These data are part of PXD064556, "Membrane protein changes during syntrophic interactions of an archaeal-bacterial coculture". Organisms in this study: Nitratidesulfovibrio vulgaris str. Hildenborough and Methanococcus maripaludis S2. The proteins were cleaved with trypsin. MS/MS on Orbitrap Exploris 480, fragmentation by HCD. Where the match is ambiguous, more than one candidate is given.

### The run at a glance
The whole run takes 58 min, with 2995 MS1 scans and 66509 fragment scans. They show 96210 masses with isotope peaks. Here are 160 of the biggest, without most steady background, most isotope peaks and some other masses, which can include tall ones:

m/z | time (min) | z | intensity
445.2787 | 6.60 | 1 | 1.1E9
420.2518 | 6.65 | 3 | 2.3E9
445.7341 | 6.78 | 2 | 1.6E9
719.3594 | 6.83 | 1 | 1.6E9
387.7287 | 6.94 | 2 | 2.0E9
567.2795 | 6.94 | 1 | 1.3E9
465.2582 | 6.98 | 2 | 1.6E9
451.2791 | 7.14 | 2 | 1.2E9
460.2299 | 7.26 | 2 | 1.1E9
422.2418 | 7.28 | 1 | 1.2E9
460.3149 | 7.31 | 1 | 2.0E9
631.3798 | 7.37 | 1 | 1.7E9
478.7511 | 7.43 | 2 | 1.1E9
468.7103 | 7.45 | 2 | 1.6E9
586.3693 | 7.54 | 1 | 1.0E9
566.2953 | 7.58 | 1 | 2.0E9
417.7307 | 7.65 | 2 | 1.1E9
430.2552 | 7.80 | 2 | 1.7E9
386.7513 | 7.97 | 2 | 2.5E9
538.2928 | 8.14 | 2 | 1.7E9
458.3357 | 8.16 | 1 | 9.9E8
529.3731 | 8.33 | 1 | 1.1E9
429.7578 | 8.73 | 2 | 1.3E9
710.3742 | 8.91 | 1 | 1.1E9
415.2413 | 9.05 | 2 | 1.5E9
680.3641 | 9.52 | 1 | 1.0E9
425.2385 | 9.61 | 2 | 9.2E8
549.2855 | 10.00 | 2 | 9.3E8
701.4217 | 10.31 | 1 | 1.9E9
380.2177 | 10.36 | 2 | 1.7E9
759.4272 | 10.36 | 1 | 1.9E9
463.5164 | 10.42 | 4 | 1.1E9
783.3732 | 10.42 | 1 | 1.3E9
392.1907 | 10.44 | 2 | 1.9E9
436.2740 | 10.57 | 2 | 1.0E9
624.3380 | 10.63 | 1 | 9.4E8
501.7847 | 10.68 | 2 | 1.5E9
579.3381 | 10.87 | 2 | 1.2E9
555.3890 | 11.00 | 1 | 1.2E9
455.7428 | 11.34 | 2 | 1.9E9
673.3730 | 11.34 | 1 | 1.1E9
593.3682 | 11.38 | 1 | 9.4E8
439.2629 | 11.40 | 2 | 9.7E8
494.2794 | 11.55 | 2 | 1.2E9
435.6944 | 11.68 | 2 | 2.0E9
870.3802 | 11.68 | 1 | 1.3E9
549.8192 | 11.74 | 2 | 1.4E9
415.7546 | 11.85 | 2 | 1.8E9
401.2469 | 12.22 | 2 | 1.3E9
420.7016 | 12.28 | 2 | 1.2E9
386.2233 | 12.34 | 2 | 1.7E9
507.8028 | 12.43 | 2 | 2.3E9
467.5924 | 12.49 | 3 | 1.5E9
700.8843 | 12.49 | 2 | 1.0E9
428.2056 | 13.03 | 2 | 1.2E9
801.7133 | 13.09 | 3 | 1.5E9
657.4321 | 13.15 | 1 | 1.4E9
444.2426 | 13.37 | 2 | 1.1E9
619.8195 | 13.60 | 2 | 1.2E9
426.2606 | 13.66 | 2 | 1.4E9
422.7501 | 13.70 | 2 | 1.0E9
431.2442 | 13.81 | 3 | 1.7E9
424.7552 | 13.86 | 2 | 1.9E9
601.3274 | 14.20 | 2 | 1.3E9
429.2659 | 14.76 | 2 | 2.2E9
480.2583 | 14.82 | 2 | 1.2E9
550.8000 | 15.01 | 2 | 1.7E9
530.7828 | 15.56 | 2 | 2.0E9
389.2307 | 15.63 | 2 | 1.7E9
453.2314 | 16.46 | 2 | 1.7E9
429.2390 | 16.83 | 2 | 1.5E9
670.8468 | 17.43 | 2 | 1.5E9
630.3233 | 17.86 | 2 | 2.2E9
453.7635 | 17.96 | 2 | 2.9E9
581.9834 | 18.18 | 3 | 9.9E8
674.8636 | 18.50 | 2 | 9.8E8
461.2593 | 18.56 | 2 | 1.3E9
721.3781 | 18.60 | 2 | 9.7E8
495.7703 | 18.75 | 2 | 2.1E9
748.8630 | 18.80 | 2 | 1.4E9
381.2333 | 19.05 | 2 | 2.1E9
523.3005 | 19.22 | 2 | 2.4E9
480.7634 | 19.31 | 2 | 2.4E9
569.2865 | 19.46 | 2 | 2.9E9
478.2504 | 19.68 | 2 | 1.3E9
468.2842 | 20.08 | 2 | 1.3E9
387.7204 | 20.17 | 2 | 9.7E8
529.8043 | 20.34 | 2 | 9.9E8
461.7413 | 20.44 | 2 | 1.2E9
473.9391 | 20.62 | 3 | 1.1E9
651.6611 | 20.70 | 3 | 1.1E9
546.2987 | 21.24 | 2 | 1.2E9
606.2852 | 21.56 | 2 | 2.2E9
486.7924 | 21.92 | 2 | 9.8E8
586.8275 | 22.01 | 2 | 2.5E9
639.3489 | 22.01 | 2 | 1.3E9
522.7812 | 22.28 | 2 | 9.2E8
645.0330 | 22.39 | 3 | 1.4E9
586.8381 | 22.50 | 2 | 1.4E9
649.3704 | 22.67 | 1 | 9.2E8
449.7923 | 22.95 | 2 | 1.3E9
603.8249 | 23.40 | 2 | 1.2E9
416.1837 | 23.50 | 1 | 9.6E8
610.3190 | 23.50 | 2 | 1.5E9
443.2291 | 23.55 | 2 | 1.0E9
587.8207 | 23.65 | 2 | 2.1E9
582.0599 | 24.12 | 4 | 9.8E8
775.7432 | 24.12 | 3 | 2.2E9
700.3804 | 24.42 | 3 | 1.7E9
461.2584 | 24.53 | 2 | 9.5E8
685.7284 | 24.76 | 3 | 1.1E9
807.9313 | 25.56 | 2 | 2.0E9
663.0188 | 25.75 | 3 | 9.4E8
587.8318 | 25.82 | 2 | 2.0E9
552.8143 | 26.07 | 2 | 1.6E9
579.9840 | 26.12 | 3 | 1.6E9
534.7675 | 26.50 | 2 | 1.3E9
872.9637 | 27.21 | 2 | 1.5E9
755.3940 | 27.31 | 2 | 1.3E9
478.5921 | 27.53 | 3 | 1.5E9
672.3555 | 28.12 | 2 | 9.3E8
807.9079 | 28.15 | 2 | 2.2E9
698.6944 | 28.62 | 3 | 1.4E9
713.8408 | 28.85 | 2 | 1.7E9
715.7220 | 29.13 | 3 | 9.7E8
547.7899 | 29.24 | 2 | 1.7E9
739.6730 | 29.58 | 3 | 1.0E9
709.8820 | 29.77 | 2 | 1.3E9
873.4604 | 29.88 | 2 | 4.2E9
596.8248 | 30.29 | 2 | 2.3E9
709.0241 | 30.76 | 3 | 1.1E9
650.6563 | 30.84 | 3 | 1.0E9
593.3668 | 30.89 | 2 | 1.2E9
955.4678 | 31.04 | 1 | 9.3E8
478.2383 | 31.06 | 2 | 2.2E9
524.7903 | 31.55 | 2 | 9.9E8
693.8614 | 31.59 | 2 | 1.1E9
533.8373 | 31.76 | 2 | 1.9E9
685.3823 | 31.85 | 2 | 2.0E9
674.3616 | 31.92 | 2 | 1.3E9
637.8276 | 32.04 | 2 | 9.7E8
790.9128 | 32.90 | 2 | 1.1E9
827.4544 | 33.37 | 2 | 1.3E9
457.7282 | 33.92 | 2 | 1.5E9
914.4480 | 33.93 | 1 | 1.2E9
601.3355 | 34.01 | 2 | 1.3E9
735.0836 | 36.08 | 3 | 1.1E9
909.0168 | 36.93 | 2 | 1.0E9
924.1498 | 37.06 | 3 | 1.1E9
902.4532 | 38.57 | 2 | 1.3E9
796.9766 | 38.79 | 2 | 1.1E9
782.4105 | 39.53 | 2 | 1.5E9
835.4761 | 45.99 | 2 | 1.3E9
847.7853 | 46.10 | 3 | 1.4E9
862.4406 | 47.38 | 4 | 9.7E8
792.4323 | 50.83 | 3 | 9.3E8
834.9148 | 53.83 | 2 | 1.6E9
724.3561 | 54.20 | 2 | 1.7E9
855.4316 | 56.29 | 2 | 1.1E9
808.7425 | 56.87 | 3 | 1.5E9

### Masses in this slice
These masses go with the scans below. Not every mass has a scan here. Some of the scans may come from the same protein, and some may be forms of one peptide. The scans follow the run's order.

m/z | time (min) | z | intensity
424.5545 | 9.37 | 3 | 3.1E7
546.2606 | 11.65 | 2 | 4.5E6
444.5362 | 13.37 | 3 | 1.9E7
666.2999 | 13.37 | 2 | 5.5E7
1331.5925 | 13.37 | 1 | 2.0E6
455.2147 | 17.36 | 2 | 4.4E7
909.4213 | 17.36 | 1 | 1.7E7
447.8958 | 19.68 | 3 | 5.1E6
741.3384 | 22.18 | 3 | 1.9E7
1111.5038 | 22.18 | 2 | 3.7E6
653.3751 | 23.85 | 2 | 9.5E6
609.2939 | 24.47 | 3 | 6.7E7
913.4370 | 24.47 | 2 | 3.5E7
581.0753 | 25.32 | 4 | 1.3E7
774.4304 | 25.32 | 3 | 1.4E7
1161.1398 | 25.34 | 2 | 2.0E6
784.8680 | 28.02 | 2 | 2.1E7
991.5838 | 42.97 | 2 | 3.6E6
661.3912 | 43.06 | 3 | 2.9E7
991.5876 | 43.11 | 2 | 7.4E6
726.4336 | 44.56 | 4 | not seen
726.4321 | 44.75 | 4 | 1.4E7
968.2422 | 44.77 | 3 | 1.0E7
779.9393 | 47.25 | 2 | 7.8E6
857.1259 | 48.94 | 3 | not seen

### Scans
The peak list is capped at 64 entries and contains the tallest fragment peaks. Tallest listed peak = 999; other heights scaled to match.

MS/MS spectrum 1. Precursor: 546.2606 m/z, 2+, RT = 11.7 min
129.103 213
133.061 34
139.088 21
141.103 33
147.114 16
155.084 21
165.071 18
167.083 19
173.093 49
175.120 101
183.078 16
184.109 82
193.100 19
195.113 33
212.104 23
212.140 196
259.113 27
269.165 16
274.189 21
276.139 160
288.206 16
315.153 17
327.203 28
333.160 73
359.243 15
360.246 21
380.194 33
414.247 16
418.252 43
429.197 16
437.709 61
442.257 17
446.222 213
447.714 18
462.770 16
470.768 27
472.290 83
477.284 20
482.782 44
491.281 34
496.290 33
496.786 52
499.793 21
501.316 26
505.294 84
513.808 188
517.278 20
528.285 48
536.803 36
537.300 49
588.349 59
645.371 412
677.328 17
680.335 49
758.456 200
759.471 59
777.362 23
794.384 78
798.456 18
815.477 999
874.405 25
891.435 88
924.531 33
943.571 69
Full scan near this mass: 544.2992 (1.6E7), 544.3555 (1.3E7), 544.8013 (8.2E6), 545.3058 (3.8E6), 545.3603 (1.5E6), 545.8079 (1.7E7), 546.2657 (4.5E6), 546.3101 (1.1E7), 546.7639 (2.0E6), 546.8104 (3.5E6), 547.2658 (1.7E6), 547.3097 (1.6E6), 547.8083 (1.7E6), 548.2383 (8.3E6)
Candidates:
* EAPNYRVEN [90%]
Protein: Inosine-5'-monophosphate dehydrogenase (guaB, Q72D85, Nitratidesulfovibrio vulgaris)
Matched peaks: 446.22 (y(7)^2); 891.44 (y(7)); 794.38 (y(6)); 437.71 (y(7)-NH3^2); 173.09 (a(2)); 680.34 (y(5)); 133.06 (y(1)); 874.41 (y(7)-NH3); 777.36 (y(6)-NH3); 517.28 (y(4)); 183.08 (b(2)-H2O)
Probably co-isolated: M[Oxidation]KGLGSNIVR, charge 2, m/z 545.81; its peaks: 175.12 (y(1)); 274.19 (y(2)); 276.14 (b(2)); 333.16 (b(3)); 501.32 (y(4)); 588.35 (y(5)); 645.37 (y(6)); 758.46 (y(7)); 815.48 (y(8)); 943.57 (y(9))

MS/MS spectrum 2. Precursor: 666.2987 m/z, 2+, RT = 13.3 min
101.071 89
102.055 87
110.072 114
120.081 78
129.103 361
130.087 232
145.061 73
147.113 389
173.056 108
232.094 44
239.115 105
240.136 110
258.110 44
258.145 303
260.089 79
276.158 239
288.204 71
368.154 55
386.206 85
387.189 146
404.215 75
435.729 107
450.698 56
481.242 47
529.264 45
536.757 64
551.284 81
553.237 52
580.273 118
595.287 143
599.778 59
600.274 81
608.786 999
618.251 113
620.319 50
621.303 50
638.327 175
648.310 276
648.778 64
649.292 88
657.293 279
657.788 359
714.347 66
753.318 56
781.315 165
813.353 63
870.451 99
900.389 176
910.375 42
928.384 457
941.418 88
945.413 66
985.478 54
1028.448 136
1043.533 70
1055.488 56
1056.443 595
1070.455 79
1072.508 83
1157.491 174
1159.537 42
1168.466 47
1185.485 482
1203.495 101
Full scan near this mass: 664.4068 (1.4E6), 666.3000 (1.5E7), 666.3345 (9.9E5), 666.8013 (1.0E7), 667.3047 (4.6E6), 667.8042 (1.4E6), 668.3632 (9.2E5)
Candidates:
* DGSSDRYFQEK [99%]
Protein: Inosine-5'-monophosphate dehydrogenase (guaB, Q72D85, Nitratidesulfovibrio vulgaris)
Matched peaks: 608.79 (y(10)^2); 1056.44 (b(9)); 1185.49 (b(10)); 928.38 (b(8)); 147.11 (y(1)); 129.10 (y(1)-H2O); 657.79 (precursor-NH3^2); 258.15 (y(2)-H2O); 657.29 (precursor-H2O^2); 276.16 (y(2)); 130.09 (y(1)-NH3); 900.39 (a(8)); 1157.49 (a(10)); 781.32 (b(7)); 387.19 (y(3)-NH3); 1028.45 (a(9)); 580.27 (y(9)^2); 618.25 (b(6)); 173.06 (b(2)); 435.73 (y(6)^2); 870.45 (y(6)); 101.07 (immonium Q); 102.06 (immonium E); 386.21 (y(3)-H2O); 1072.51 (y(8)); 551.28 (y(4)); 600.27 (y(10)-NH3^2); 260.09 (b(3)); 120.08 (immonium F); 404.22 (y(3)); 145.06 (a(2)); 714.35 (y(5)); 536.76 (y(8)^2); 599.78 (y(10)-H2O^2); 753.32 (a(7)); 1055.49 (y(8)-NH3); 985.48 (y(7)); 1168.47 (b(10)-NH3); 232.09 (a(3)); 258.11 (int QE); 1159.54 (y(9)); 910.38 (b(8)-H2O)

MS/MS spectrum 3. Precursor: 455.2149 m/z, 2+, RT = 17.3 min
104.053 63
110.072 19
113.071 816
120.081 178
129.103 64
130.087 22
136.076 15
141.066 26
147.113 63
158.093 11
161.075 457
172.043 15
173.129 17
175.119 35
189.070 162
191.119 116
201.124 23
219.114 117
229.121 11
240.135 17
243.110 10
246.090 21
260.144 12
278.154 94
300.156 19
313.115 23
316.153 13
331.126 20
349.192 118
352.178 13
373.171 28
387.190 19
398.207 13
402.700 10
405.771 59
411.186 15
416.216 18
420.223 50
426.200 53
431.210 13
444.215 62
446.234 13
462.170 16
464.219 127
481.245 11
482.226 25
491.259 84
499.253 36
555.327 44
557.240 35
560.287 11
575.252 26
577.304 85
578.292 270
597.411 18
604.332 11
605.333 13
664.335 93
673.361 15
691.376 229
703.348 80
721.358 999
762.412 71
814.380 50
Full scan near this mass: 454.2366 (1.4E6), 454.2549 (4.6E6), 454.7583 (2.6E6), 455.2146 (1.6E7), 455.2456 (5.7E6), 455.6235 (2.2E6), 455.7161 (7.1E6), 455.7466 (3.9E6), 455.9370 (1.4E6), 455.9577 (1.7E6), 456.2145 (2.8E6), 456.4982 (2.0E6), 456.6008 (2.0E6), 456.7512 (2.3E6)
Candidates:
* GMGSIDAMK [99%]
Protein: Inosine-5'-monophosphate dehydrogenase (guaB, Q72D85, Nitratidesulfovibrio vulgaris)
Matched peaks: 721.36 (y(7)); 161.08 (a(2)); 189.07 (b(2)); 464.22 (y(4)); 349.19 (y(3)); 278.15 (y(2)); 664.34 (y(6)); 577.30 (y(5)); 703.35 (y(7)-H2O); 129.10 (y(1)-H2O); 147.11 (y(1)); 104.05 (immonium M); 373.17 (int GSID); 201.12 (int SI); 130.09 (y(1)-NH3); 246.09 (b(3)); 300.16 (int IDA); 387.19 (int SIDA); 173.13 (int SI-CO); 352.18 (y(7)-H2O^2); 316.15 (int SID); 260.14 (y(2)-H2O); 229.12 (int ID)
Probably co-isolated: FALSASSAR, charge 2, m/z 455.25; its peaks: 175.12 (y(1)); 219.11 (b(2)); 420.22 (y(4)); 491.26 (y(5)); 578.29 (y(6)); 691.38 (y(7)); 762.41 (y(8))

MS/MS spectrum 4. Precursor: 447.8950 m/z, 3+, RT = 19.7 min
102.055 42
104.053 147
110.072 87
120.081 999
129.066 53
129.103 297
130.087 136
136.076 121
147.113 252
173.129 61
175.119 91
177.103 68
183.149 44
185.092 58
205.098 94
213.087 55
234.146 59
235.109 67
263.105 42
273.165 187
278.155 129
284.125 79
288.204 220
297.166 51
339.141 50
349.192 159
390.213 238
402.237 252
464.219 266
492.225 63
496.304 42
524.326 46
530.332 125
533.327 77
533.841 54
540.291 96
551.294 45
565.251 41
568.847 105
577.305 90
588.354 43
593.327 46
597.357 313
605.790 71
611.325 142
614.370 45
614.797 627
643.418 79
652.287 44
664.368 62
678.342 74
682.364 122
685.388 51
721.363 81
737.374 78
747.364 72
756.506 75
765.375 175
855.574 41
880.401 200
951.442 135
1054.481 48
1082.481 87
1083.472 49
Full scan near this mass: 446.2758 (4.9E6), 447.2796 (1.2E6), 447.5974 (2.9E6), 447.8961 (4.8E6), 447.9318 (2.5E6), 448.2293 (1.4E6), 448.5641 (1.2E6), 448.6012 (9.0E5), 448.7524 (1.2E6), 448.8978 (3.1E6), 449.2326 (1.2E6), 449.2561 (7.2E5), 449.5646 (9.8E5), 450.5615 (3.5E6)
Against scan 3, the neutral mass is about 432.25 Da heavier. Shared peaks include scan 3's y(1), y(2), y(3), y(4), y(5) and y(7). Shifted by that mass: that scan's b(3) to 678.34 (b(6) here).
Candidates:
* IYRGMGSIDAMK [99%]
Protein: Inosine-5'-monophosphate dehydrogenase (guaB, Q72D85, Nitratidesulfovibrio vulgaris)
Matched peaks: 614.80 (y(11)^2); 129.10 (y(1)-H2O); 464.22 (y(4)); 147.11 (y(1)); 765.38 (b(7)); 349.19 (y(3)); 104.05 (immonium M); 130.09 (y(1)-NH3); 278.16 (y(2)); 136.08 (immonium Y); 577.31 (y(5)); 721.36 (y(7)); 678.34 (b(6)); 747.36 (b(7)-H2O); 605.79 (y(11)-H2O^2)

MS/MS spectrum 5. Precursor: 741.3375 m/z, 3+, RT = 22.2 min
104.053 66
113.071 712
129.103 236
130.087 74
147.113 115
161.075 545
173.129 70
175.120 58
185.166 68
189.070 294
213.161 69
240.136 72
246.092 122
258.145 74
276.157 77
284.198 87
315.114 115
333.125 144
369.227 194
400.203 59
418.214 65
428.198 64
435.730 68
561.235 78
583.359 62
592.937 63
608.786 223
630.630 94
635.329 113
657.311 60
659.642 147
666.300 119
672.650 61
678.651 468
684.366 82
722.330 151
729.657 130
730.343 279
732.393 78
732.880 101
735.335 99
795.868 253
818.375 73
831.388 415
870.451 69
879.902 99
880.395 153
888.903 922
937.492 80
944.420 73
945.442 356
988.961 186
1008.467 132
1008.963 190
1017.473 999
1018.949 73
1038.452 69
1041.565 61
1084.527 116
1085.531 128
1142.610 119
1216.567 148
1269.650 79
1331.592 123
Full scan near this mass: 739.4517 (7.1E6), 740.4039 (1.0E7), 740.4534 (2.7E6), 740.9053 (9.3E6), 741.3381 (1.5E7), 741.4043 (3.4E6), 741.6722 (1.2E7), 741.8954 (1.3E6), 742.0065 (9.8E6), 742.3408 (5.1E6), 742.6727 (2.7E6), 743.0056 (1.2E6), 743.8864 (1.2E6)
Relative to scan 2, the neutral mass is about 890.41 Da heavier. Shared peaks include scan 2's y(1), y(2), y(6), y(6)^2 and y(10)^2.
Candidates:
* GMGSIDAMKDGSSDRYFQEK [99%]
Protein: Inosine-5'-monophosphate dehydrogenase (guaB, Q72D85, Nitratidesulfovibrio vulgaris)
Matched peaks: 1017.47 (y(18)^2); 888.90 (y(15)^2); 161.08 (a(2)); 678.65 (y(18)^3); 831.39 (y(14)^2); 945.44 (y(16)^2); 189.07 (b(2)); 730.34 (y(12)^2); 795.87 (y(13)^2); 129.10 (y(1)-H2O); 608.79 (y(10)^2); 1008.96 (y(18)-NH3^2); 988.96 (y(17)^2); 880.40 (y(15)-NH3^2); 722.33 (y(19)^3); 1216.57 (y(10)); 659.64 (y(17)^3); 333.13 (b(4)); 1008.47 (y(18)-H2O^2); 1331.59 (y(11)); 246.09 (b(3)); 666.30 (y(11)^2); 315.11 (b(4)-H2O); 147.11 (y(1)); 735.34 (precursor-H2O^3); 879.90 (y(15)-H2O^2); 561.24 (b(6)); 276.16 (y(2)); 258.15 (y(2)-H2O); 130.09 (y(1)-NH3); 870.45 (y(6)); 1038.45 (b(19)^2); 435.73 (y(6)^2); 104.05 (immonium M); 428.20 (b(5)-H2O)
Probably co-isolated: NPQTDETITLPPR, charge 2, m/z 741.39; its peaks: 175.12 (y(1)); 369.23 (y(3)); 583.36 (y(5)); 1041.57 (y(9)); 1142.61 (y(10))

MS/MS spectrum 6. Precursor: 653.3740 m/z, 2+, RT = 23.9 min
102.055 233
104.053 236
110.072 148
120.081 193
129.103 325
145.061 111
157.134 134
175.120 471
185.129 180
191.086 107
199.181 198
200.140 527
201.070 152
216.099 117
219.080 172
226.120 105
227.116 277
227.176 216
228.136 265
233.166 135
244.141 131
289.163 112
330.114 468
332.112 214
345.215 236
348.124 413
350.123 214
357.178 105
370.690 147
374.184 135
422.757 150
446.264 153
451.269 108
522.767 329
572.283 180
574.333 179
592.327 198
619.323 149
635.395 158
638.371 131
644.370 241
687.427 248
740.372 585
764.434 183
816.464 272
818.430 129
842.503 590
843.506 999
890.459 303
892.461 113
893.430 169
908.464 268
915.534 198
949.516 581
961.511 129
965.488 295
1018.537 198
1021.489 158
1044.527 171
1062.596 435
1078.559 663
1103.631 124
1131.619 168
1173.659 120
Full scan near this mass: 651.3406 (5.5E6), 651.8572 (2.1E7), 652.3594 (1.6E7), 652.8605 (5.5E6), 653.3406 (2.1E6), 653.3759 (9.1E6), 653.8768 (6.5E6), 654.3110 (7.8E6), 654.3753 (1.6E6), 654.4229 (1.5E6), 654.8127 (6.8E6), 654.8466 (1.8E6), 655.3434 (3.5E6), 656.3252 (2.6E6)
Candidates:
* SRFVEISAAGLR [99%]
Protein: Inosine-5'-monophosphate dehydrogenase (guaB, Q72D85, Nitratidesulfovibrio vulgaris)
Matched peaks: 175.12 (y(1)); 1062.60 (y(10)); 227.12 (b(2)-NH3); 816.46 (y(8)); 644.37 (precursor-H2O^2); 102.06 (immonium E); 1018.54 (b(10)); 915.53 (y(9)); 120.08 (immonium F); 574.33 (y(6)); 1131.62 (b(11)); 619.32 (b(5)); 374.18 (b(3)-NH3); 244.14 (b(2)); 961.51 (b(9)); 1103.63 (a(11))

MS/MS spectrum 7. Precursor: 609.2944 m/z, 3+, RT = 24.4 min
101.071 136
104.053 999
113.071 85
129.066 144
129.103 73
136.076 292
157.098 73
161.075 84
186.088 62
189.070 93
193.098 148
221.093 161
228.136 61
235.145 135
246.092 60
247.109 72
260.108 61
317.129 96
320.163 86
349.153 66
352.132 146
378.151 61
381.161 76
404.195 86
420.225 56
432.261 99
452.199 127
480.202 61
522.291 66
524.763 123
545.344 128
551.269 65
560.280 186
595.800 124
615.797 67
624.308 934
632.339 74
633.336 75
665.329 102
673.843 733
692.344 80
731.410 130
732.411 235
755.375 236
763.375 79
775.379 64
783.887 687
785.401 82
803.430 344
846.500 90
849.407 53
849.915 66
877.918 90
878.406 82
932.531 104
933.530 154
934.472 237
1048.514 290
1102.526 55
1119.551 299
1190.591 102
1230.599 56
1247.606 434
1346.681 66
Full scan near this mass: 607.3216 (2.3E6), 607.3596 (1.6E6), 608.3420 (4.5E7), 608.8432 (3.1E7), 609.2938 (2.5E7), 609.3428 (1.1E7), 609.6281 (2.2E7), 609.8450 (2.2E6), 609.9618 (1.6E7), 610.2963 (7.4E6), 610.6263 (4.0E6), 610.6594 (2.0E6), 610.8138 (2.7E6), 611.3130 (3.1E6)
Candidates:
* AGMGYVGAANMEELREK [99%]
Protein: Inosine-5'-monophosphate dehydrogenase (guaB, Q72D85, Nitratidesulfovibrio vulgaris)
Matched peaks: 104.05 (immonium M); 624.31 (y(11)^2); 673.84 (y(12)^2); 783.89 (y(14)^2); 1247.61 (y(11)); 803.43 (y(6)); 1119.55 (y(9)); 136.08 (immonium Y); 1048.51 (y(8)); 934.47 (y(7)); 755.38 (y(13)^2); 560.28 (y(9)^2); 221.09 (int GY); 193.10 (int GY-CO); 352.13 (int MGY); 129.07 (b(2)); 101.07 (a(2)); 545.34 (y(4)); 595.80 (y(10)^2); 524.76 (y(8)^2); 665.33 (y(12)-NH3^2); 1190.59 (y(10)); 432.26 (y(3)); 317.13 (b(4)); 189.07 (int GM); 877.92 (y(16)^2); 320.16 (int GYV); 161.08 (int GM-CO); 157.10 (int VG); 129.10 (y(1)-H2O); 615.80 (y(11)-NH3^2); 849.92 (y(15)^2+i); 1346.68 (y(12)); 551.27 (y(9)-H2O^2); 775.38 (y(14)-NH3^2); 186.09 (int AN); 228.14 (int VGA); 260.11 (b(3)); 246.09 (int NM); 1102.53 (y(9)-NH3); 849.41 (y(15)^2)

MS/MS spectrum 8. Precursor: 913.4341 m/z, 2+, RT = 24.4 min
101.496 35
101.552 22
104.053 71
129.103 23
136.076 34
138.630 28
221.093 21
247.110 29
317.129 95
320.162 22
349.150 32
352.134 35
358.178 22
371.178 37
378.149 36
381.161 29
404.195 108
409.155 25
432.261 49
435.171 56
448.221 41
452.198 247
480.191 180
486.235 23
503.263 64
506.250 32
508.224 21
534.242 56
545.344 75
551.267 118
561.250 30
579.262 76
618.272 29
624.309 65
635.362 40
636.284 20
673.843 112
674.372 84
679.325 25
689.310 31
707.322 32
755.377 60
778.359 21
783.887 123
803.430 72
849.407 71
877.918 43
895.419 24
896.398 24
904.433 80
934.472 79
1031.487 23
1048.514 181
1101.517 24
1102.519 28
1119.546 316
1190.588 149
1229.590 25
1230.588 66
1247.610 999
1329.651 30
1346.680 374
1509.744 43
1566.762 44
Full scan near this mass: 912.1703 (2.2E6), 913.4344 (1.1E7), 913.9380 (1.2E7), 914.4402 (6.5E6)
The same neutral mass as scan 7, at another charge and at about the same time. Recurring here: that scan's y(11), y(11)^2, y(12), y(12)^2, y(13)^2, y(14)^2, y(15)^2 and y(16)^2.
Candidates:
* AGMGYVGAANMEELREK [99%]
Protein: Inosine-5'-monophosphate dehydrogenase (guaB, Q72D85, Nitratidesulfovibrio vulgaris)
Matched peaks: 1247.61 (y(11)); 1346.68 (y(12)); 1119.55 (y(9)); 452.20 (a(5)); 1048.51 (y(8)); 480.19 (b(5)); 1190.59 (y(10)); 783.89 (y(14)^2); 551.27 (a(6)); 673.84 (y(12)^2); 317.13 (b(4)); 904.43 (precursor-H2O^2); 934.47 (y(7)); 579.26 (b(6)); 545.34 (y(4)); 803.43 (y(6)); 104.05 (immonium M); 849.41 (y(15)^2); 1230.59 (y(11)-NH3); 624.31 (y(11)^2); 755.38 (y(13)^2); 432.26 (y(3)); 1566.76 (y(14)); 1509.74 (y(13)); 877.92 (y(16)^2); 352.13 (int MGY); 136.08 (immonium Y); 707.32 (b(8)); 689.31 (b(8)-H2O); 1329.65 (y(12)-NH3); 561.25 (b(6)-H2O); 618.27 (b(7)-H2O); 1102.52 (y(9)-NH3); 679.33 (a(8)); 409.16 (int GMGY); 1229.59 (y(11)-H2O); 129.10 (y(1)-H2O); 1031.49 (y(8)-NH3); 320.16 (int GYV); 221.09 (int GY); 778.36 (b(9)); 636.28 (b(7))

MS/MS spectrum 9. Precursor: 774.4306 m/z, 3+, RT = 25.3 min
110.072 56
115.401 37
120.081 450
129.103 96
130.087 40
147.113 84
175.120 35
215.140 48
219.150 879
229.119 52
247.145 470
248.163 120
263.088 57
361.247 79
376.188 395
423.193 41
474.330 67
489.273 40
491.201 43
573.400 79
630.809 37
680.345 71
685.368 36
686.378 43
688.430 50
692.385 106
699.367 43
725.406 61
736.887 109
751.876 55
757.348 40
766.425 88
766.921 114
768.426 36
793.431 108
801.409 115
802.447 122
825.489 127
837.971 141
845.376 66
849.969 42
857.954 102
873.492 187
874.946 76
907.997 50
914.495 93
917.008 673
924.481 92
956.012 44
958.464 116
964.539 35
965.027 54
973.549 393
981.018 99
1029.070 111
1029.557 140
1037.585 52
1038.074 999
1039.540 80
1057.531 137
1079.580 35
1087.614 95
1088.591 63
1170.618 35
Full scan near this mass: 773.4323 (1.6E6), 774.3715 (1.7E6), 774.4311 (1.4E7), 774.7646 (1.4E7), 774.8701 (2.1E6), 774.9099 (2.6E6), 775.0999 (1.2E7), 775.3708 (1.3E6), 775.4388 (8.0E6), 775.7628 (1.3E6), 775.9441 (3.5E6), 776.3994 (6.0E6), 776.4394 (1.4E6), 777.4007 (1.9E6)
Candidates:
* FVEISAAGLRESHVHDVIITK [99%]
Protein: Inosine-5'-monophosphate dehydrogenase (guaB, Q72D85, Nitratidesulfovibrio vulgaris)
Matched peaks: 1038.07 (y(19)^2); 219.15 (a(2)); 917.01 (y(17)^2); 247.15 (b(2)); 120.08 (immonium F); 376.19 (b(3)); 973.55 (y(18)^2); 873.49 (y(16)^2); 837.97 (y(15)^2); 1029.56 (y(19)-NH3^2); 825.49 (y(7)); 802.45 (y(14)^2); 248.16 (y(2)); 1029.07 (y(19)-H2O^2); 692.39 (y(19)^3); 981.02 (b(18)^2); 129.10 (y(1)-H2O); 1087.61 (y(20)^2); 924.48 (b(17)^2); 147.11 (y(1)); 361.25 (y(3)); 573.40 (y(5)); 874.95 (b(16)^2); 474.33 (y(4)); 725.41 (y(20)^3); 110.07 (immonium H); 965.03 (y(18)-NH3^2); 229.12 (int VE); 688.43 (y(6)); 908.00 (y(17)-H2O^2); 215.14 (int IT); 699.37 (b(13)^2); 489.27 (b(4)); 130.09 (y(1)-NH3); 768.43 (precursor-H2O^3); 964.54 (y(18)-H2O^2); 1079.58 (b(20)-NH3^2)

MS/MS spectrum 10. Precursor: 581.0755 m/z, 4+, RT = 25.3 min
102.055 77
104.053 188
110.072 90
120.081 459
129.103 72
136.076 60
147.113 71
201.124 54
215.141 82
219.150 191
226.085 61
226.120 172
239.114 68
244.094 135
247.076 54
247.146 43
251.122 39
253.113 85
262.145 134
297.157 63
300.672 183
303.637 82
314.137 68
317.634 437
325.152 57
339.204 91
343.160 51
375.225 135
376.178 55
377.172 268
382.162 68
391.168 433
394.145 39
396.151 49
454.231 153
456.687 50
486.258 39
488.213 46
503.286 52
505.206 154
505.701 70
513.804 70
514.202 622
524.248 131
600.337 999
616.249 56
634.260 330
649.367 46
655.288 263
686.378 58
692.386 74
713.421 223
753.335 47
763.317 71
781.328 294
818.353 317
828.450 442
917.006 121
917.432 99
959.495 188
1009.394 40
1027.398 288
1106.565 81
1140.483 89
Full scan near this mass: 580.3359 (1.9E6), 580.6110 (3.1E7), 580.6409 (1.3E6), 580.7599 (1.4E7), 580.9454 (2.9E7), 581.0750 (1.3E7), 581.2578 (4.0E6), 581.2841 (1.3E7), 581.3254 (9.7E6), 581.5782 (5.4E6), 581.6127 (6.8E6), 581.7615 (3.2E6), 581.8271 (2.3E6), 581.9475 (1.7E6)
Same neutral mass as scan 9, in a different charge state and at about the same time. Shared peaks include scan 9's b(2), y(1), y(17)^2 and y(19)^3.
Candidates:
* FVEISAAGLRESHVHDVIITK [60%]
* something else [40%]
Protein: Inosine-5'-monophosphate dehydrogenase (guaB, Q72D85, Nitratidesulfovibrio vulgaris), if the peptide is right
Matched peaks: 120.08 (immonium F); 219.15 (a(2)); 917.01 (y(17)^2); 110.07 (immonium H); 102.06 (immonium E); 692.39 (y(19)^3); 129.10 (y(1)-H2O); 147.11 (y(1)); 649.37 (y(18)^3); 247.15 (b(2))
Probably co-isolated: HTHEEFMDLPQIDK, charge 3, m/z 580.61; its peaks: 239.11 (b(2)); 375.23 (y(3)); 503.29 (y(4)); 600.34 (y(5)); 634.26 (b(5)); 713.42 (y(6)); 781.33 (b(6)); 828.45 (y(7)); 959.50 (y(8)); 1027.40 (b(8)); 1106.57 (y(9)); 1140.48 (b(9))

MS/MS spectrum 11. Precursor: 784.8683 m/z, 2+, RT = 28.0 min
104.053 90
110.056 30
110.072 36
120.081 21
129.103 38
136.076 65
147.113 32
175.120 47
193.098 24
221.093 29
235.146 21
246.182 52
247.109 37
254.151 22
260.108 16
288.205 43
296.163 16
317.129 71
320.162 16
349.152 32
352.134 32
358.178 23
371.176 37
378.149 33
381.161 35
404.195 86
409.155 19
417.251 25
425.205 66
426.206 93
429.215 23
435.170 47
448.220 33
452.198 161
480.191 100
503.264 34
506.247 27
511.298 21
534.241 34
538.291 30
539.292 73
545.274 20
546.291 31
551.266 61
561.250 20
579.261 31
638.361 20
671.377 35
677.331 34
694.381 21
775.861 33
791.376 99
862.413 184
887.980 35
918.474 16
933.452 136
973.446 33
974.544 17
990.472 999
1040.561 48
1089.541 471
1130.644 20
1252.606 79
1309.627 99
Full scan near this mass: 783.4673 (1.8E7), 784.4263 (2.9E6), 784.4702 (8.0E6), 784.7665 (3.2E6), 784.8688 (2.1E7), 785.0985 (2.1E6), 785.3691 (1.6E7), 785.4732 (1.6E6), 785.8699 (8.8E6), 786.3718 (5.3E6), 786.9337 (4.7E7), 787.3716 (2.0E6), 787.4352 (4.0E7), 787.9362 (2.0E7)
Compared with scan 8, this peptide measures about 257.13 Da lighter. Recurring here: scan 8's b(4), b(5) and b(6). Moved by the same mass: scan 8's y(4) to 288.21 (y(2) here), y(6) to 546.29 (y(4) here), y(7) to 677.33 (y(5) here), y(8) to 791.38 (y(6) here), y(9) to 862.41 (y(7) here).
Candidates:
* AGMGYVGAANMEELR [99%]
Protein: Inosine-5'-monophosphate dehydrogenase (guaB, Q72D85, Nitratidesulfovibrio vulgaris)
Matched peaks: 990.47 (y(9)); 1089.54 (y(10)); 862.41 (y(7)); 452.20 (a(5)); 933.45 (y(8)); 480.19 (b(5)); 791.38 (y(6)); 1309.63 (y(12)); 104.05 (immonium M); 1252.61 (y(11)); 317.13 (b(4)); 136.08 (immonium Y); 551.27 (a(6)); 175.12 (y(1)); 288.21 (y(2)); 677.33 (y(5)); 973.45 (y(9)-NH3); 775.86 (precursor-H2O^2); 352.13 (int MGY); 546.29 (y(4)); 579.26 (b(6)); 221.09 (int GY); 417.25 (y(3)); 193.10 (int GY-CO); 545.27 (y(10)^2); 561.25 (b(6)-H2O); 409.16 (int GMGY); 320.16 (int GYV); 260.11 (b(3))

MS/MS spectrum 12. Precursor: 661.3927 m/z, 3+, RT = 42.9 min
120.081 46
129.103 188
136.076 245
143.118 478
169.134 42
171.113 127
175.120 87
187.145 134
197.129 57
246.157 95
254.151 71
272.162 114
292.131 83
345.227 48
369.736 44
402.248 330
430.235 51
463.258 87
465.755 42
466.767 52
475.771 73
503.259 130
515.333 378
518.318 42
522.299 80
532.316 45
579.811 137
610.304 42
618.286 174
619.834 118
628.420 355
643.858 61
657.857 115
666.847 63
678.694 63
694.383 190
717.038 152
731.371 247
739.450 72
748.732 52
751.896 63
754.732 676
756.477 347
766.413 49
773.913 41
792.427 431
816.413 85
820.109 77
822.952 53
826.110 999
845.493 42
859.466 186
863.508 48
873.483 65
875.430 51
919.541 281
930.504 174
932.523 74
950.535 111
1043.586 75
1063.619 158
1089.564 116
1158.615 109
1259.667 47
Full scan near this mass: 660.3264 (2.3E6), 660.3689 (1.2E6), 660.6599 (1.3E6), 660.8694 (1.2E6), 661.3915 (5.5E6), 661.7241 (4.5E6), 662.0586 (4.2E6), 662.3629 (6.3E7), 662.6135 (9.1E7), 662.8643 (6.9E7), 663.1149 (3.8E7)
Candidates:
* VPVKGPVADSLYQLIGGLR [99%]
Protein: Inosine-5'-monophosphate dehydrogenase (guaB, Q72D85, Nitratidesulfovibrio vulgaris)
Matched peaks: 515.33 (y(5)); 628.42 (y(6)); 756.48 (y(7)); 402.25 (y(4)); 919.54 (y(8)); 136.08 (immonium Y); 694.38 (y(13)-NH3^2); 1063.62 (b(11)); 950.54 (b(10)); 175.12 (y(1)); 932.52 (b(10)-H2O); 475.77 (b(10)^2); 739.45 (y(7)-NH3); 254.15 (int GPV); 197.13 (b(2)); 466.77 (b(10)-H2O^2); 863.51 (b(9)); 345.23 (y(3)); 532.32 (b(11)^2); 169.13 (a(2)); 845.49 (b(9)-H2O)
Probably co-isolated: GLTILDRFVEDTKDLAKLDQEAR, charge 4, m/z 662.36; its peaks: 171.11 (b(2)); 246.16 (y(2)); 272.16 (b(3)); 503.26 (y(4)); 618.29 (y(5)); 731.37 (y(6)); 859.47 (y(7)); 930.50 (y(8)); 1043.59 (y(9)); 1158.62 (y(10)); 1259.67 (b(11))

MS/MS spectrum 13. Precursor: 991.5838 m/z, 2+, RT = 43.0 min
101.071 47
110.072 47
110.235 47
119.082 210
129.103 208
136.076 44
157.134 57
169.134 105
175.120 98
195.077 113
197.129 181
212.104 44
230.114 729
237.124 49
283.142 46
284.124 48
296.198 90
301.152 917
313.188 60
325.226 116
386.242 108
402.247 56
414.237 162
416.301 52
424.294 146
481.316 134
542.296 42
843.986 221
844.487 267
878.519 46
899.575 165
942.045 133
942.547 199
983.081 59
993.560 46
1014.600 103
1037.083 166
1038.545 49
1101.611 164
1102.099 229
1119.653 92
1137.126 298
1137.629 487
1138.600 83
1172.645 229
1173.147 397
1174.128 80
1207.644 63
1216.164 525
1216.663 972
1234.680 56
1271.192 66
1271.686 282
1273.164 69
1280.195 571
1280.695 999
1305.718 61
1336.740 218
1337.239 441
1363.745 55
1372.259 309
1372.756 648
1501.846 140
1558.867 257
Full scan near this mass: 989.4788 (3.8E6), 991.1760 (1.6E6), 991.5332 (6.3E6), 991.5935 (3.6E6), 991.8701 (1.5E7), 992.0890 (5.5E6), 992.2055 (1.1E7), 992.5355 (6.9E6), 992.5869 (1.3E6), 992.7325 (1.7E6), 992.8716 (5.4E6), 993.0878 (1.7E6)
Same neutral mass as scan 12, at another charge and at about the same time. Recurring here: scan 12's b(2), y(1) and y(4).
Candidates:
* VPVKGPVADSLYQLIGGLR [99%]
Protein: Inosine-5'-monophosphate dehydrogenase (guaB, Q72D85, Nitratidesulfovibrio vulgaris)
Matched peaks: 1216.66 (y(11)-H2O); 844.49 (y(16)^2+i); 1558.87 (y(15)); 843.99 (y(16)^2); 1336.74 (b(13)-H2O); 942.55 (y(18)^2+i); 197.13 (b(2)); 424.29 (b(4)); 1501.85 (y(14)); 481.32 (b(5)); 942.05 (y(18)^2); 325.23 (int PVK); 169.13 (a(2)); 175.12 (y(1)); 1119.65 (y(10)); 296.20 (b(3)); 1305.72 (y(12)); 402.25 (y(4)); 1234.68 (y(11)); 101.07 (immonium Q); 136.08 (immonium Y)
Probably co-isolated: TQAIQSAAESTEMLLRIDDVIAAEKLR, charge 3, m/z 991.54; its peaks: 230.11 (b(2)); 301.15 (b(3)); 414.24 (b(4)); 416.30 (y(3)); 542.30 (b(5)); 899.58 (y(8)); 1014.60 (y(9))

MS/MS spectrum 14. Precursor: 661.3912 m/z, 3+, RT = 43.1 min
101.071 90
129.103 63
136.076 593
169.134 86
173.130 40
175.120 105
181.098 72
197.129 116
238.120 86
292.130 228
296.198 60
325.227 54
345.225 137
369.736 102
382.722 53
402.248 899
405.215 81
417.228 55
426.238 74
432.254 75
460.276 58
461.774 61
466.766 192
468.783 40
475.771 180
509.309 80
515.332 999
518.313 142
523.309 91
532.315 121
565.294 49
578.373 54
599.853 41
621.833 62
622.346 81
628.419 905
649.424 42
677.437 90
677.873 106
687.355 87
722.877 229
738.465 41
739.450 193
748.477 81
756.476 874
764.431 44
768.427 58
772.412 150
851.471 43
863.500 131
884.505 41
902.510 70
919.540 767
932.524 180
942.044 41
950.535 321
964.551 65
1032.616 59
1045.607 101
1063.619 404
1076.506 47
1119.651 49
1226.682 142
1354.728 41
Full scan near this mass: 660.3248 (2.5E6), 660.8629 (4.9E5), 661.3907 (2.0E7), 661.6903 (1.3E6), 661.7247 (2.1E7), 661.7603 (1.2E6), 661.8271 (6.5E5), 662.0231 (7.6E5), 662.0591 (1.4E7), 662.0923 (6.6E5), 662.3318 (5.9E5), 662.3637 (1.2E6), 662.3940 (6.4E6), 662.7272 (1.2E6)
Same neutral mass as scan 13, at another charge and at about the same time. Recurring here: scan 13's b(2), b(3), y(1), y(4), y(10) and y(18)^2.
Candidates:
* VPVKGPVADSLYQLIGGLR [99%]
Protein: Inosine-5'-monophosphate dehydrogenase (guaB, Q72D85, Nitratidesulfovibrio vulgaris)
Matched peaks: 515.33 (y(5)); 628.42 (y(6)); 402.25 (y(4)); 756.48 (y(7)); 919.54 (y(8)); 136.08 (immonium Y); 1063.62 (b(11)); 950.54 (b(10)); 292.13 (int YQ); 739.45 (y(7)-NH3); 466.77 (b(10)-H2O^2); 475.77 (b(10)^2); 932.52 (b(10)-H2O); 1226.68 (b(12)); 345.23 (y(3)); 863.50 (b(9)); 532.32 (b(11)^2); 197.13 (b(2)); 677.87 (b(13)^2); 175.12 (y(1)); 1045.61 (b(11)-H2O); 523.31 (b(11)-H2O^2); 101.07 (immonium Q); 677.44 (b(7)); 169.13 (a(2)); 748.48 (b(8)); 405.22 (int LYQ); 432.25 (b(9)^2); 902.51 (y(8)-NH3); 296.20 (b(3)); 1032.62 (y(9)); 460.28 (y(8)^2); 325.23 (int PVK); 578.37 (b(6)); 1119.65 (y(10)); 884.51 (y(17)-H2O^2); 942.04 (y(18)^2)

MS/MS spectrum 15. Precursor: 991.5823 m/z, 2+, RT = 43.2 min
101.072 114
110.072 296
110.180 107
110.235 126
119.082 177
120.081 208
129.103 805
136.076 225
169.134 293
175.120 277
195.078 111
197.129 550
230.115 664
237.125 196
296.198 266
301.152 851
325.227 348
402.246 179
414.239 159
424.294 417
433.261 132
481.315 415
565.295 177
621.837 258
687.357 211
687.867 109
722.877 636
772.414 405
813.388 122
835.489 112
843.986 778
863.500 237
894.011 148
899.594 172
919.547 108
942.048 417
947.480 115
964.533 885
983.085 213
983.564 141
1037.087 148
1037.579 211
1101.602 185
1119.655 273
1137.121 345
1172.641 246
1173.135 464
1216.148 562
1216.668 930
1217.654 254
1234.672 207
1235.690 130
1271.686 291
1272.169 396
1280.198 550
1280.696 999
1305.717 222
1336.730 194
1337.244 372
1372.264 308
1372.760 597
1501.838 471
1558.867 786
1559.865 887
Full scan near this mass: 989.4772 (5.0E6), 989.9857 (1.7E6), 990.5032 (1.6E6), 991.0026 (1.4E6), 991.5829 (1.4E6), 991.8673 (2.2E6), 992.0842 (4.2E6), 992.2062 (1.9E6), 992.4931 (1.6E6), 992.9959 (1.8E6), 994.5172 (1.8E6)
The same neutral mass as scan 14, at another charge and at about the same time. The peaks in common include that scan's b(2), b(3), b(9), y(1), y(4), y(8), y(10) and y(18)^2.
Candidates:
* VPVKGPVADSLYQLIGGLR [99%]
Protein: Inosine-5'-monophosphate dehydrogenase (guaB, Q72D85, Nitratidesulfovibrio vulgaris)
Matched peaks: 1216.67 (y(11)-H2O); 1559.87 (y(15)+i); 1558.87 (y(15)); 843.99 (y(16)^2); 197.13 (b(2)); 1501.84 (y(14)); 424.29 (b(4)); 942.05 (y(18)^2); 481.32 (b(5)); 325.23 (int PVK); 169.13 (a(2)); 175.12 (y(1)); 1119.66 (y(10)); 296.20 (b(3)); 1217.65 (y(11)-NH3); 863.50 (b(9)); 136.08 (immonium Y); 1305.72 (y(12)); 1234.67 (y(11)); 1336.73 (b(13)-H2O); 402.25 (y(4)); 101.07 (immonium Q); 919.55 (y(8))

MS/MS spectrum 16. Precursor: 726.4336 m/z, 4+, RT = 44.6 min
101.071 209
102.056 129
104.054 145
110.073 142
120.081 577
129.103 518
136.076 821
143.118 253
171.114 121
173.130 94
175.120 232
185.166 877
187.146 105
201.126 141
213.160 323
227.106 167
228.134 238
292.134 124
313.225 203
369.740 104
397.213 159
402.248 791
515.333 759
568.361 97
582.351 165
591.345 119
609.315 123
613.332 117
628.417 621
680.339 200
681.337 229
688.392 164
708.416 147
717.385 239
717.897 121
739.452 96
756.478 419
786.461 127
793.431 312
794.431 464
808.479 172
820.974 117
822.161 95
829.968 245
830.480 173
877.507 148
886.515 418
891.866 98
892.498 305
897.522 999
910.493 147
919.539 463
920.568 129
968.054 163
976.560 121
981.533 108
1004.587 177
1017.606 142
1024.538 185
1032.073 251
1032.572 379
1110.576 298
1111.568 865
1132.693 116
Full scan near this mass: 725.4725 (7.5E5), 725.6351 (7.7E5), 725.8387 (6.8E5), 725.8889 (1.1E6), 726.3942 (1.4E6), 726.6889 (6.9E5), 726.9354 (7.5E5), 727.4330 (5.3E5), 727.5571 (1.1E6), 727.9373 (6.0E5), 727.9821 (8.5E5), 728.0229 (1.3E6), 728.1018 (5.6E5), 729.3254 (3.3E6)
Relative to scan 12, this peptide measures about 920.55 Da heavier. The peaks in common include scan 12's y(1), y(4), y(5), y(6), y(7) and y(8).
Candidates:
* LVPEGIVGRVPVKGPVADSLYQLIGGLR [90%]
Protein: Inosine-5'-monophosphate dehydrogenase (guaB, Q72D85, Nitratidesulfovibrio vulgaris)
Matched peaks: 897.52 (y(26)^3); 185.17 (a(2)); 136.08 (immonium Y); 402.25 (y(4)); 515.33 (y(5)); 628.42 (y(6)); 919.54 (y(8)); 756.48 (y(7)); 213.16 (b(2)); 228.13 (int IGG); 175.12 (y(1)); 101.07 (immonium Q); 397.21 (int PEGI); 102.06 (immonium E); 739.45 (y(7)-NH3); 822.16 (y(24)^3)

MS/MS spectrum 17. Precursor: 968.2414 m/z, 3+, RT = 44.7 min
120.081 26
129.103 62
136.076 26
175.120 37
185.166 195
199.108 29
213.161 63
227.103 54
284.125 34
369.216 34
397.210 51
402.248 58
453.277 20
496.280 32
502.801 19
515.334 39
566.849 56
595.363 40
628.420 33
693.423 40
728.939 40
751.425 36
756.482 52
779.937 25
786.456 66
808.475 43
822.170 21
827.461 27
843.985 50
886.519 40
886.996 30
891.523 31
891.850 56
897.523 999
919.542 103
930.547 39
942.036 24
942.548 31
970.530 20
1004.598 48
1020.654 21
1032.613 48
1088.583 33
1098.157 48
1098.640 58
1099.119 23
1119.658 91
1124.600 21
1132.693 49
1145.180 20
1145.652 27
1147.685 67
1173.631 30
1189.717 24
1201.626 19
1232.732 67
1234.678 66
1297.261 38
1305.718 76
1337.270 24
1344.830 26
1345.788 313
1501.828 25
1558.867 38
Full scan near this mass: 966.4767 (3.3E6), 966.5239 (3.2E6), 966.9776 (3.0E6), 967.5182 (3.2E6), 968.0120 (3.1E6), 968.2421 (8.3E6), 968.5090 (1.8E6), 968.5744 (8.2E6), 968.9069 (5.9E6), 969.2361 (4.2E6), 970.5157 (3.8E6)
The same neutral mass as scan 16, in a different charge state and at about the same time. Shared peaks include scan 16's b(2), y(1), y(4), y(5), y(6), y(7), y(8) and y(26)^3.
Candidates:
* LVPEGIVGRVPVKGPVADSLYQLIGGLR [99%]
Protein: Inosine-5'-monophosphate dehydrogenase (guaB, Q72D85, Nitratidesulfovibrio vulgaris)
Matched peaks: 897.52 (y(26)^3); 1345.79 (y(26)^2); 185.17 (a(2)); 919.54 (y(8)); 1119.66 (y(10)); 1305.72 (y(12)); 1147.69 (y(22)^2); 1232.73 (y(24)^2); 1234.68 (y(11)); 213.16 (b(2)); 402.25 (y(4)); 227.10 (int PE); 756.48 (y(7)); 397.21 (int PEGI); 843.99 (y(16)^2); 1032.61 (y(9)); 1098.16 (y(21)^2); 930.55 (y(27)^3); 515.33 (y(5)); 1297.26 (y(25)^2); 1558.87 (y(15)); 175.12 (y(1)); 751.43 (y(14)^2); 284.13 (int PEG); 628.42 (y(6)); 496.28 (b(5)); 199.11 (int PE-CO); 1344.83 (b(13)); 136.08 (immonium Y); 1501.83 (y(14)); 779.94 (y(15)^2); 942.04 (y(18)^2); 1337.27 (y(26)-NH3^2)

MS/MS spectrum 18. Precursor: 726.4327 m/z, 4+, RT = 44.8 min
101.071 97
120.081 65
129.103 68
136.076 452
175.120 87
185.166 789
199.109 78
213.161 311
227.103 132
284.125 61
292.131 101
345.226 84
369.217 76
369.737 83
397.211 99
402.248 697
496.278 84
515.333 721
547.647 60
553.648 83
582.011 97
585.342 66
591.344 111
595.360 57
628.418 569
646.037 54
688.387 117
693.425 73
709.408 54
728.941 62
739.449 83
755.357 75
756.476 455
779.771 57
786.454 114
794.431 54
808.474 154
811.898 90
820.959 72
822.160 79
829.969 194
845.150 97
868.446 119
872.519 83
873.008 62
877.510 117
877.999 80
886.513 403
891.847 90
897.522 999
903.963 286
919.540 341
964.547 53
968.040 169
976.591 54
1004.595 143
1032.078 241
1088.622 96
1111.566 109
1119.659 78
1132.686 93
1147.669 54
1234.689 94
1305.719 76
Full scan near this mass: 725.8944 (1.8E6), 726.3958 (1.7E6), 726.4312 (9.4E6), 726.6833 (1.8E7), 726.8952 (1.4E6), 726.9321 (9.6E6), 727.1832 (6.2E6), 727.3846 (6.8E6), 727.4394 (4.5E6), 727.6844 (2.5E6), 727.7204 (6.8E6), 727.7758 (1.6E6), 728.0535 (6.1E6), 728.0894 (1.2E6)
Same neutral mass as scan 17, in a different charge state and at about the same time. The peaks in common include scan 17's y(6), y(7), y(8), y(10), y(11), y(12), y(22)^2 and y(26)^3.
Candidates:
* LVPEGIVGRVPVKGPVADSLYQLIGGLR [99%]
Protein: Inosine-5'-monophosphate dehydrogenase (guaB, Q72D85, Nitratidesulfovibrio vulgaris)
Matched peaks: 897.52 (y(26)^3); 185.17 (a(2)); 515.33 (y(5)); 402.25 (y(4)); 628.42 (y(6)); 756.48 (y(7)); 136.08 (immonium Y); 919.54 (y(8)); 213.16 (b(2)); 227.10 (int PE); 292.13 (int YQ); 397.21 (int PEGI); 101.07 (immonium Q); 1234.69 (y(11)); 175.12 (y(1)); 345.23 (y(3)); 496.28 (b(5)); 739.45 (y(7)-NH3); 822.16 (y(24)^3); 1119.66 (y(10)); 199.11 (int PE-CO); 1305.72 (y(12)); 284.13 (int PEG); 595.36 (b(18)^3); 1147.67 (y(22)^2)

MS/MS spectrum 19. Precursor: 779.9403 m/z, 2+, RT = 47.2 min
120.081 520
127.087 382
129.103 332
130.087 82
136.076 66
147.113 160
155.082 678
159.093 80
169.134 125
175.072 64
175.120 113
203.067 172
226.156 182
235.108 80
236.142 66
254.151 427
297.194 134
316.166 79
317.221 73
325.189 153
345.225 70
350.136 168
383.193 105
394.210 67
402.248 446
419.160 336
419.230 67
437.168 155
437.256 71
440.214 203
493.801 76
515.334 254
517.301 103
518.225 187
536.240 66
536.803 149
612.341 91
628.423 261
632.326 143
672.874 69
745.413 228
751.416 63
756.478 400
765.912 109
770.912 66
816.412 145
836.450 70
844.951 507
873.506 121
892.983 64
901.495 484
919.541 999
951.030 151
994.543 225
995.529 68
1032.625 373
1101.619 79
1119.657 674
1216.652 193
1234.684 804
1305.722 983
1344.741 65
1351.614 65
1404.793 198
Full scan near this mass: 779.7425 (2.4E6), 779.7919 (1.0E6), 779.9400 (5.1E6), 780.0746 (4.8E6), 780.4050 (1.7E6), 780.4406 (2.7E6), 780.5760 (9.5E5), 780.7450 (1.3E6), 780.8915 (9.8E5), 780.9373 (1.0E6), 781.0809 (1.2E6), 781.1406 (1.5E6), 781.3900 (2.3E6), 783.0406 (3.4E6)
Compared with scan 15, this peptide measures about 423.28 Da lighter. Recurring here: scan 15's y(1), y(4), y(8), y(10), y(11) and y(12). Shifted by that mass: that scan's b(9) to 440.21 (b(5) here).
Candidates:
* GPVADSLYQLIGGLR [99%]
Protein: Inosine-5'-monophosphate dehydrogenase (guaB, Q72D85, Nitratidesulfovibrio vulgaris)
Matched peaks: 919.54 (y(8)); 1305.72 (y(12)); 1234.68 (y(11)); 155.08 (b(2)); 1119.66 (y(10)); 402.25 (y(4)); 254.15 (b(3)); 756.48 (y(7)); 127.09 (a(2)); 1032.63 (y(9)); 628.42 (y(6)); 515.33 (y(5)); 440.21 (b(5)); 1404.79 (y(13)); 226.16 (a(3)); 325.19 (b(4)); 297.19 (a(4)); 175.12 (y(1)); 383.19 (int PVAD); 345.23 (y(3)); 136.08 (immonium Y); 236.14 (b(3)-H2O)
Probably co-isolated: SDFSVIGTWKDDIKIDAEAVK, charge 3, m/z 779.74; its peaks: 147.11 (y(1)); 203.07 (b(2)); 317.22 (y(3)); 350.14 (b(3)); 437.17 (b(4)); 517.30 (y(5)); 536.24 (b(5)); 632.33 (y(6)); 745.41 (y(7)); 873.51 (y(8)); 1101.62 (y(10)); 1216.65 (y(11)); 1344.74 (y(12)); 1351.61 (b(12))

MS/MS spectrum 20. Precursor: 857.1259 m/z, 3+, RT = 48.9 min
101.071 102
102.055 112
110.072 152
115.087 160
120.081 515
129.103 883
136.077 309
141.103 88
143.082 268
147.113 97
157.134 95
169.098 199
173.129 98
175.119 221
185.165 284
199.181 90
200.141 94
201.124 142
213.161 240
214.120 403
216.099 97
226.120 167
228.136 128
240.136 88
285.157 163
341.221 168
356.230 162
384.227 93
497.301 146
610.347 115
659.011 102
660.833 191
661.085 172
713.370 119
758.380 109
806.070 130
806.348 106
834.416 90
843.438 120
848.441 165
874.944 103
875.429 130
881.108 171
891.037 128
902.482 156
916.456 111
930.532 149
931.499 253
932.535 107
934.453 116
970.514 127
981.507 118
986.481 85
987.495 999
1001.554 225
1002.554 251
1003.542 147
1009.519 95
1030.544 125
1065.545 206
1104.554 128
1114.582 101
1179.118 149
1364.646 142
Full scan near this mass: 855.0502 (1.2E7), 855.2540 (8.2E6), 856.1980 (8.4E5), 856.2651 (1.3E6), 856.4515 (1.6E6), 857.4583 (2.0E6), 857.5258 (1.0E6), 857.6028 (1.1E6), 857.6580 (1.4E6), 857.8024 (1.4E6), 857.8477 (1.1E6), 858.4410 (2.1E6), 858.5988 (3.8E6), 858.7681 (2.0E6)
Candidates:
* IVAGVGVPQVTAIMEAVKAANEMDR [90%]
Protein: Inosine-5'-monophosphate dehydrogenase (guaB, Q72D85, Nitratidesulfovibrio vulgaris)
Matched peaks: 987.50 (y(18)^2); 214.12 (int GVG); 185.17 (a(2)); 213.16 (b(2)); 1001.55 (b(21)-H2O^2); 175.12 (y(1)); 1065.55 (y(20)^2); 341.22 (b(4)); 285.16 (int AGVG); 1179.12 (y(23)^2); 497.30 (b(6)); 1364.65 (y(12)); 228.14 (int VAG); 1104.55 (y(10)); 934.45 (y(8)); 102.06 (immonium E); 806.35 (y(7)); 874.94 (y(16)^2); 101.07 (immonium Q)

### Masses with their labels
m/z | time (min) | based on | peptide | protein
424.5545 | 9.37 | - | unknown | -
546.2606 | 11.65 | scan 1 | EAPNYRVEN | guaB
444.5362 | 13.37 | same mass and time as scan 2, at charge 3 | DGSSDRYFQEK | guaB
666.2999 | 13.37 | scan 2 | DGSSDRYFQEK | guaB
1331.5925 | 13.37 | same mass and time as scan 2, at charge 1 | DGSSDRYFQEK | guaB
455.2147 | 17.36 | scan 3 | GMGSIDAMK | guaB
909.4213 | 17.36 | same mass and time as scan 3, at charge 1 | GMGSIDAMK | guaB
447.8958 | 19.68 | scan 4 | IYRGMGSIDAMK | guaB
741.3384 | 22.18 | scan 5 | GMGSIDAMKDGSSDRYFQEK | guaB
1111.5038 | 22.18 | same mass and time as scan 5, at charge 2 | GMGSIDAMKDGSSDRYFQEK | guaB
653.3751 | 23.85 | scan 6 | SRFVEISAAGLR | guaB
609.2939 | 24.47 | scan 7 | AGMGYVGAANMEELREK | guaB
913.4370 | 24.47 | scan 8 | AGMGYVGAANMEELREK | guaB
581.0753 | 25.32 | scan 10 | FVEISAAGLRESHVHDVIITK (uncertain) | guaB, if the peptide is right
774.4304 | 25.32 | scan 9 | FVEISAAGLRESHVHDVIITK | guaB
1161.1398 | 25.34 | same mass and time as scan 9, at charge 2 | FVEISAAGLRESHVHDVIITK | guaB
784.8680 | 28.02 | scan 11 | AGMGYVGAANMEELR | guaB
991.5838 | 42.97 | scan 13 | VPVKGPVADSLYQLIGGLR | guaB
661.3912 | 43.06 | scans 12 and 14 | VPVKGPVADSLYQLIGGLR | guaB
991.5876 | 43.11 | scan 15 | VPVKGPVADSLYQLIGGLR | guaB
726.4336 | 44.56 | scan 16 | LVPEGIVGRVPVKGPVADSLYQLIGGLR | guaB
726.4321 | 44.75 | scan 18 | LVPEGIVGRVPVKGPVADSLYQLIGGLR | guaB
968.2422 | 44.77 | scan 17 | LVPEGIVGRVPVKGPVADSLYQLIGGLR | guaB
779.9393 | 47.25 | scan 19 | GPVADSLYQLIGGLR | guaB
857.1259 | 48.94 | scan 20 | IVAGVGVPQVTAIMEAVKAANEMDR | guaB

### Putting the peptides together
- Scans 1, 2, 3, 4, 5, 6, 7, 8, 9, 11, 12, 13, 14, 15, 16, 17, 18, 19 and 20: 13 peptides of Inosine-5'-monophosphate dehydrogenase (guaB, Q72D85, Nitratidesulfovibrio vulgaris). These scans cover residues 308-332, 383-405 and 409-485 of its 485 residues. Scan 10 may belong here too.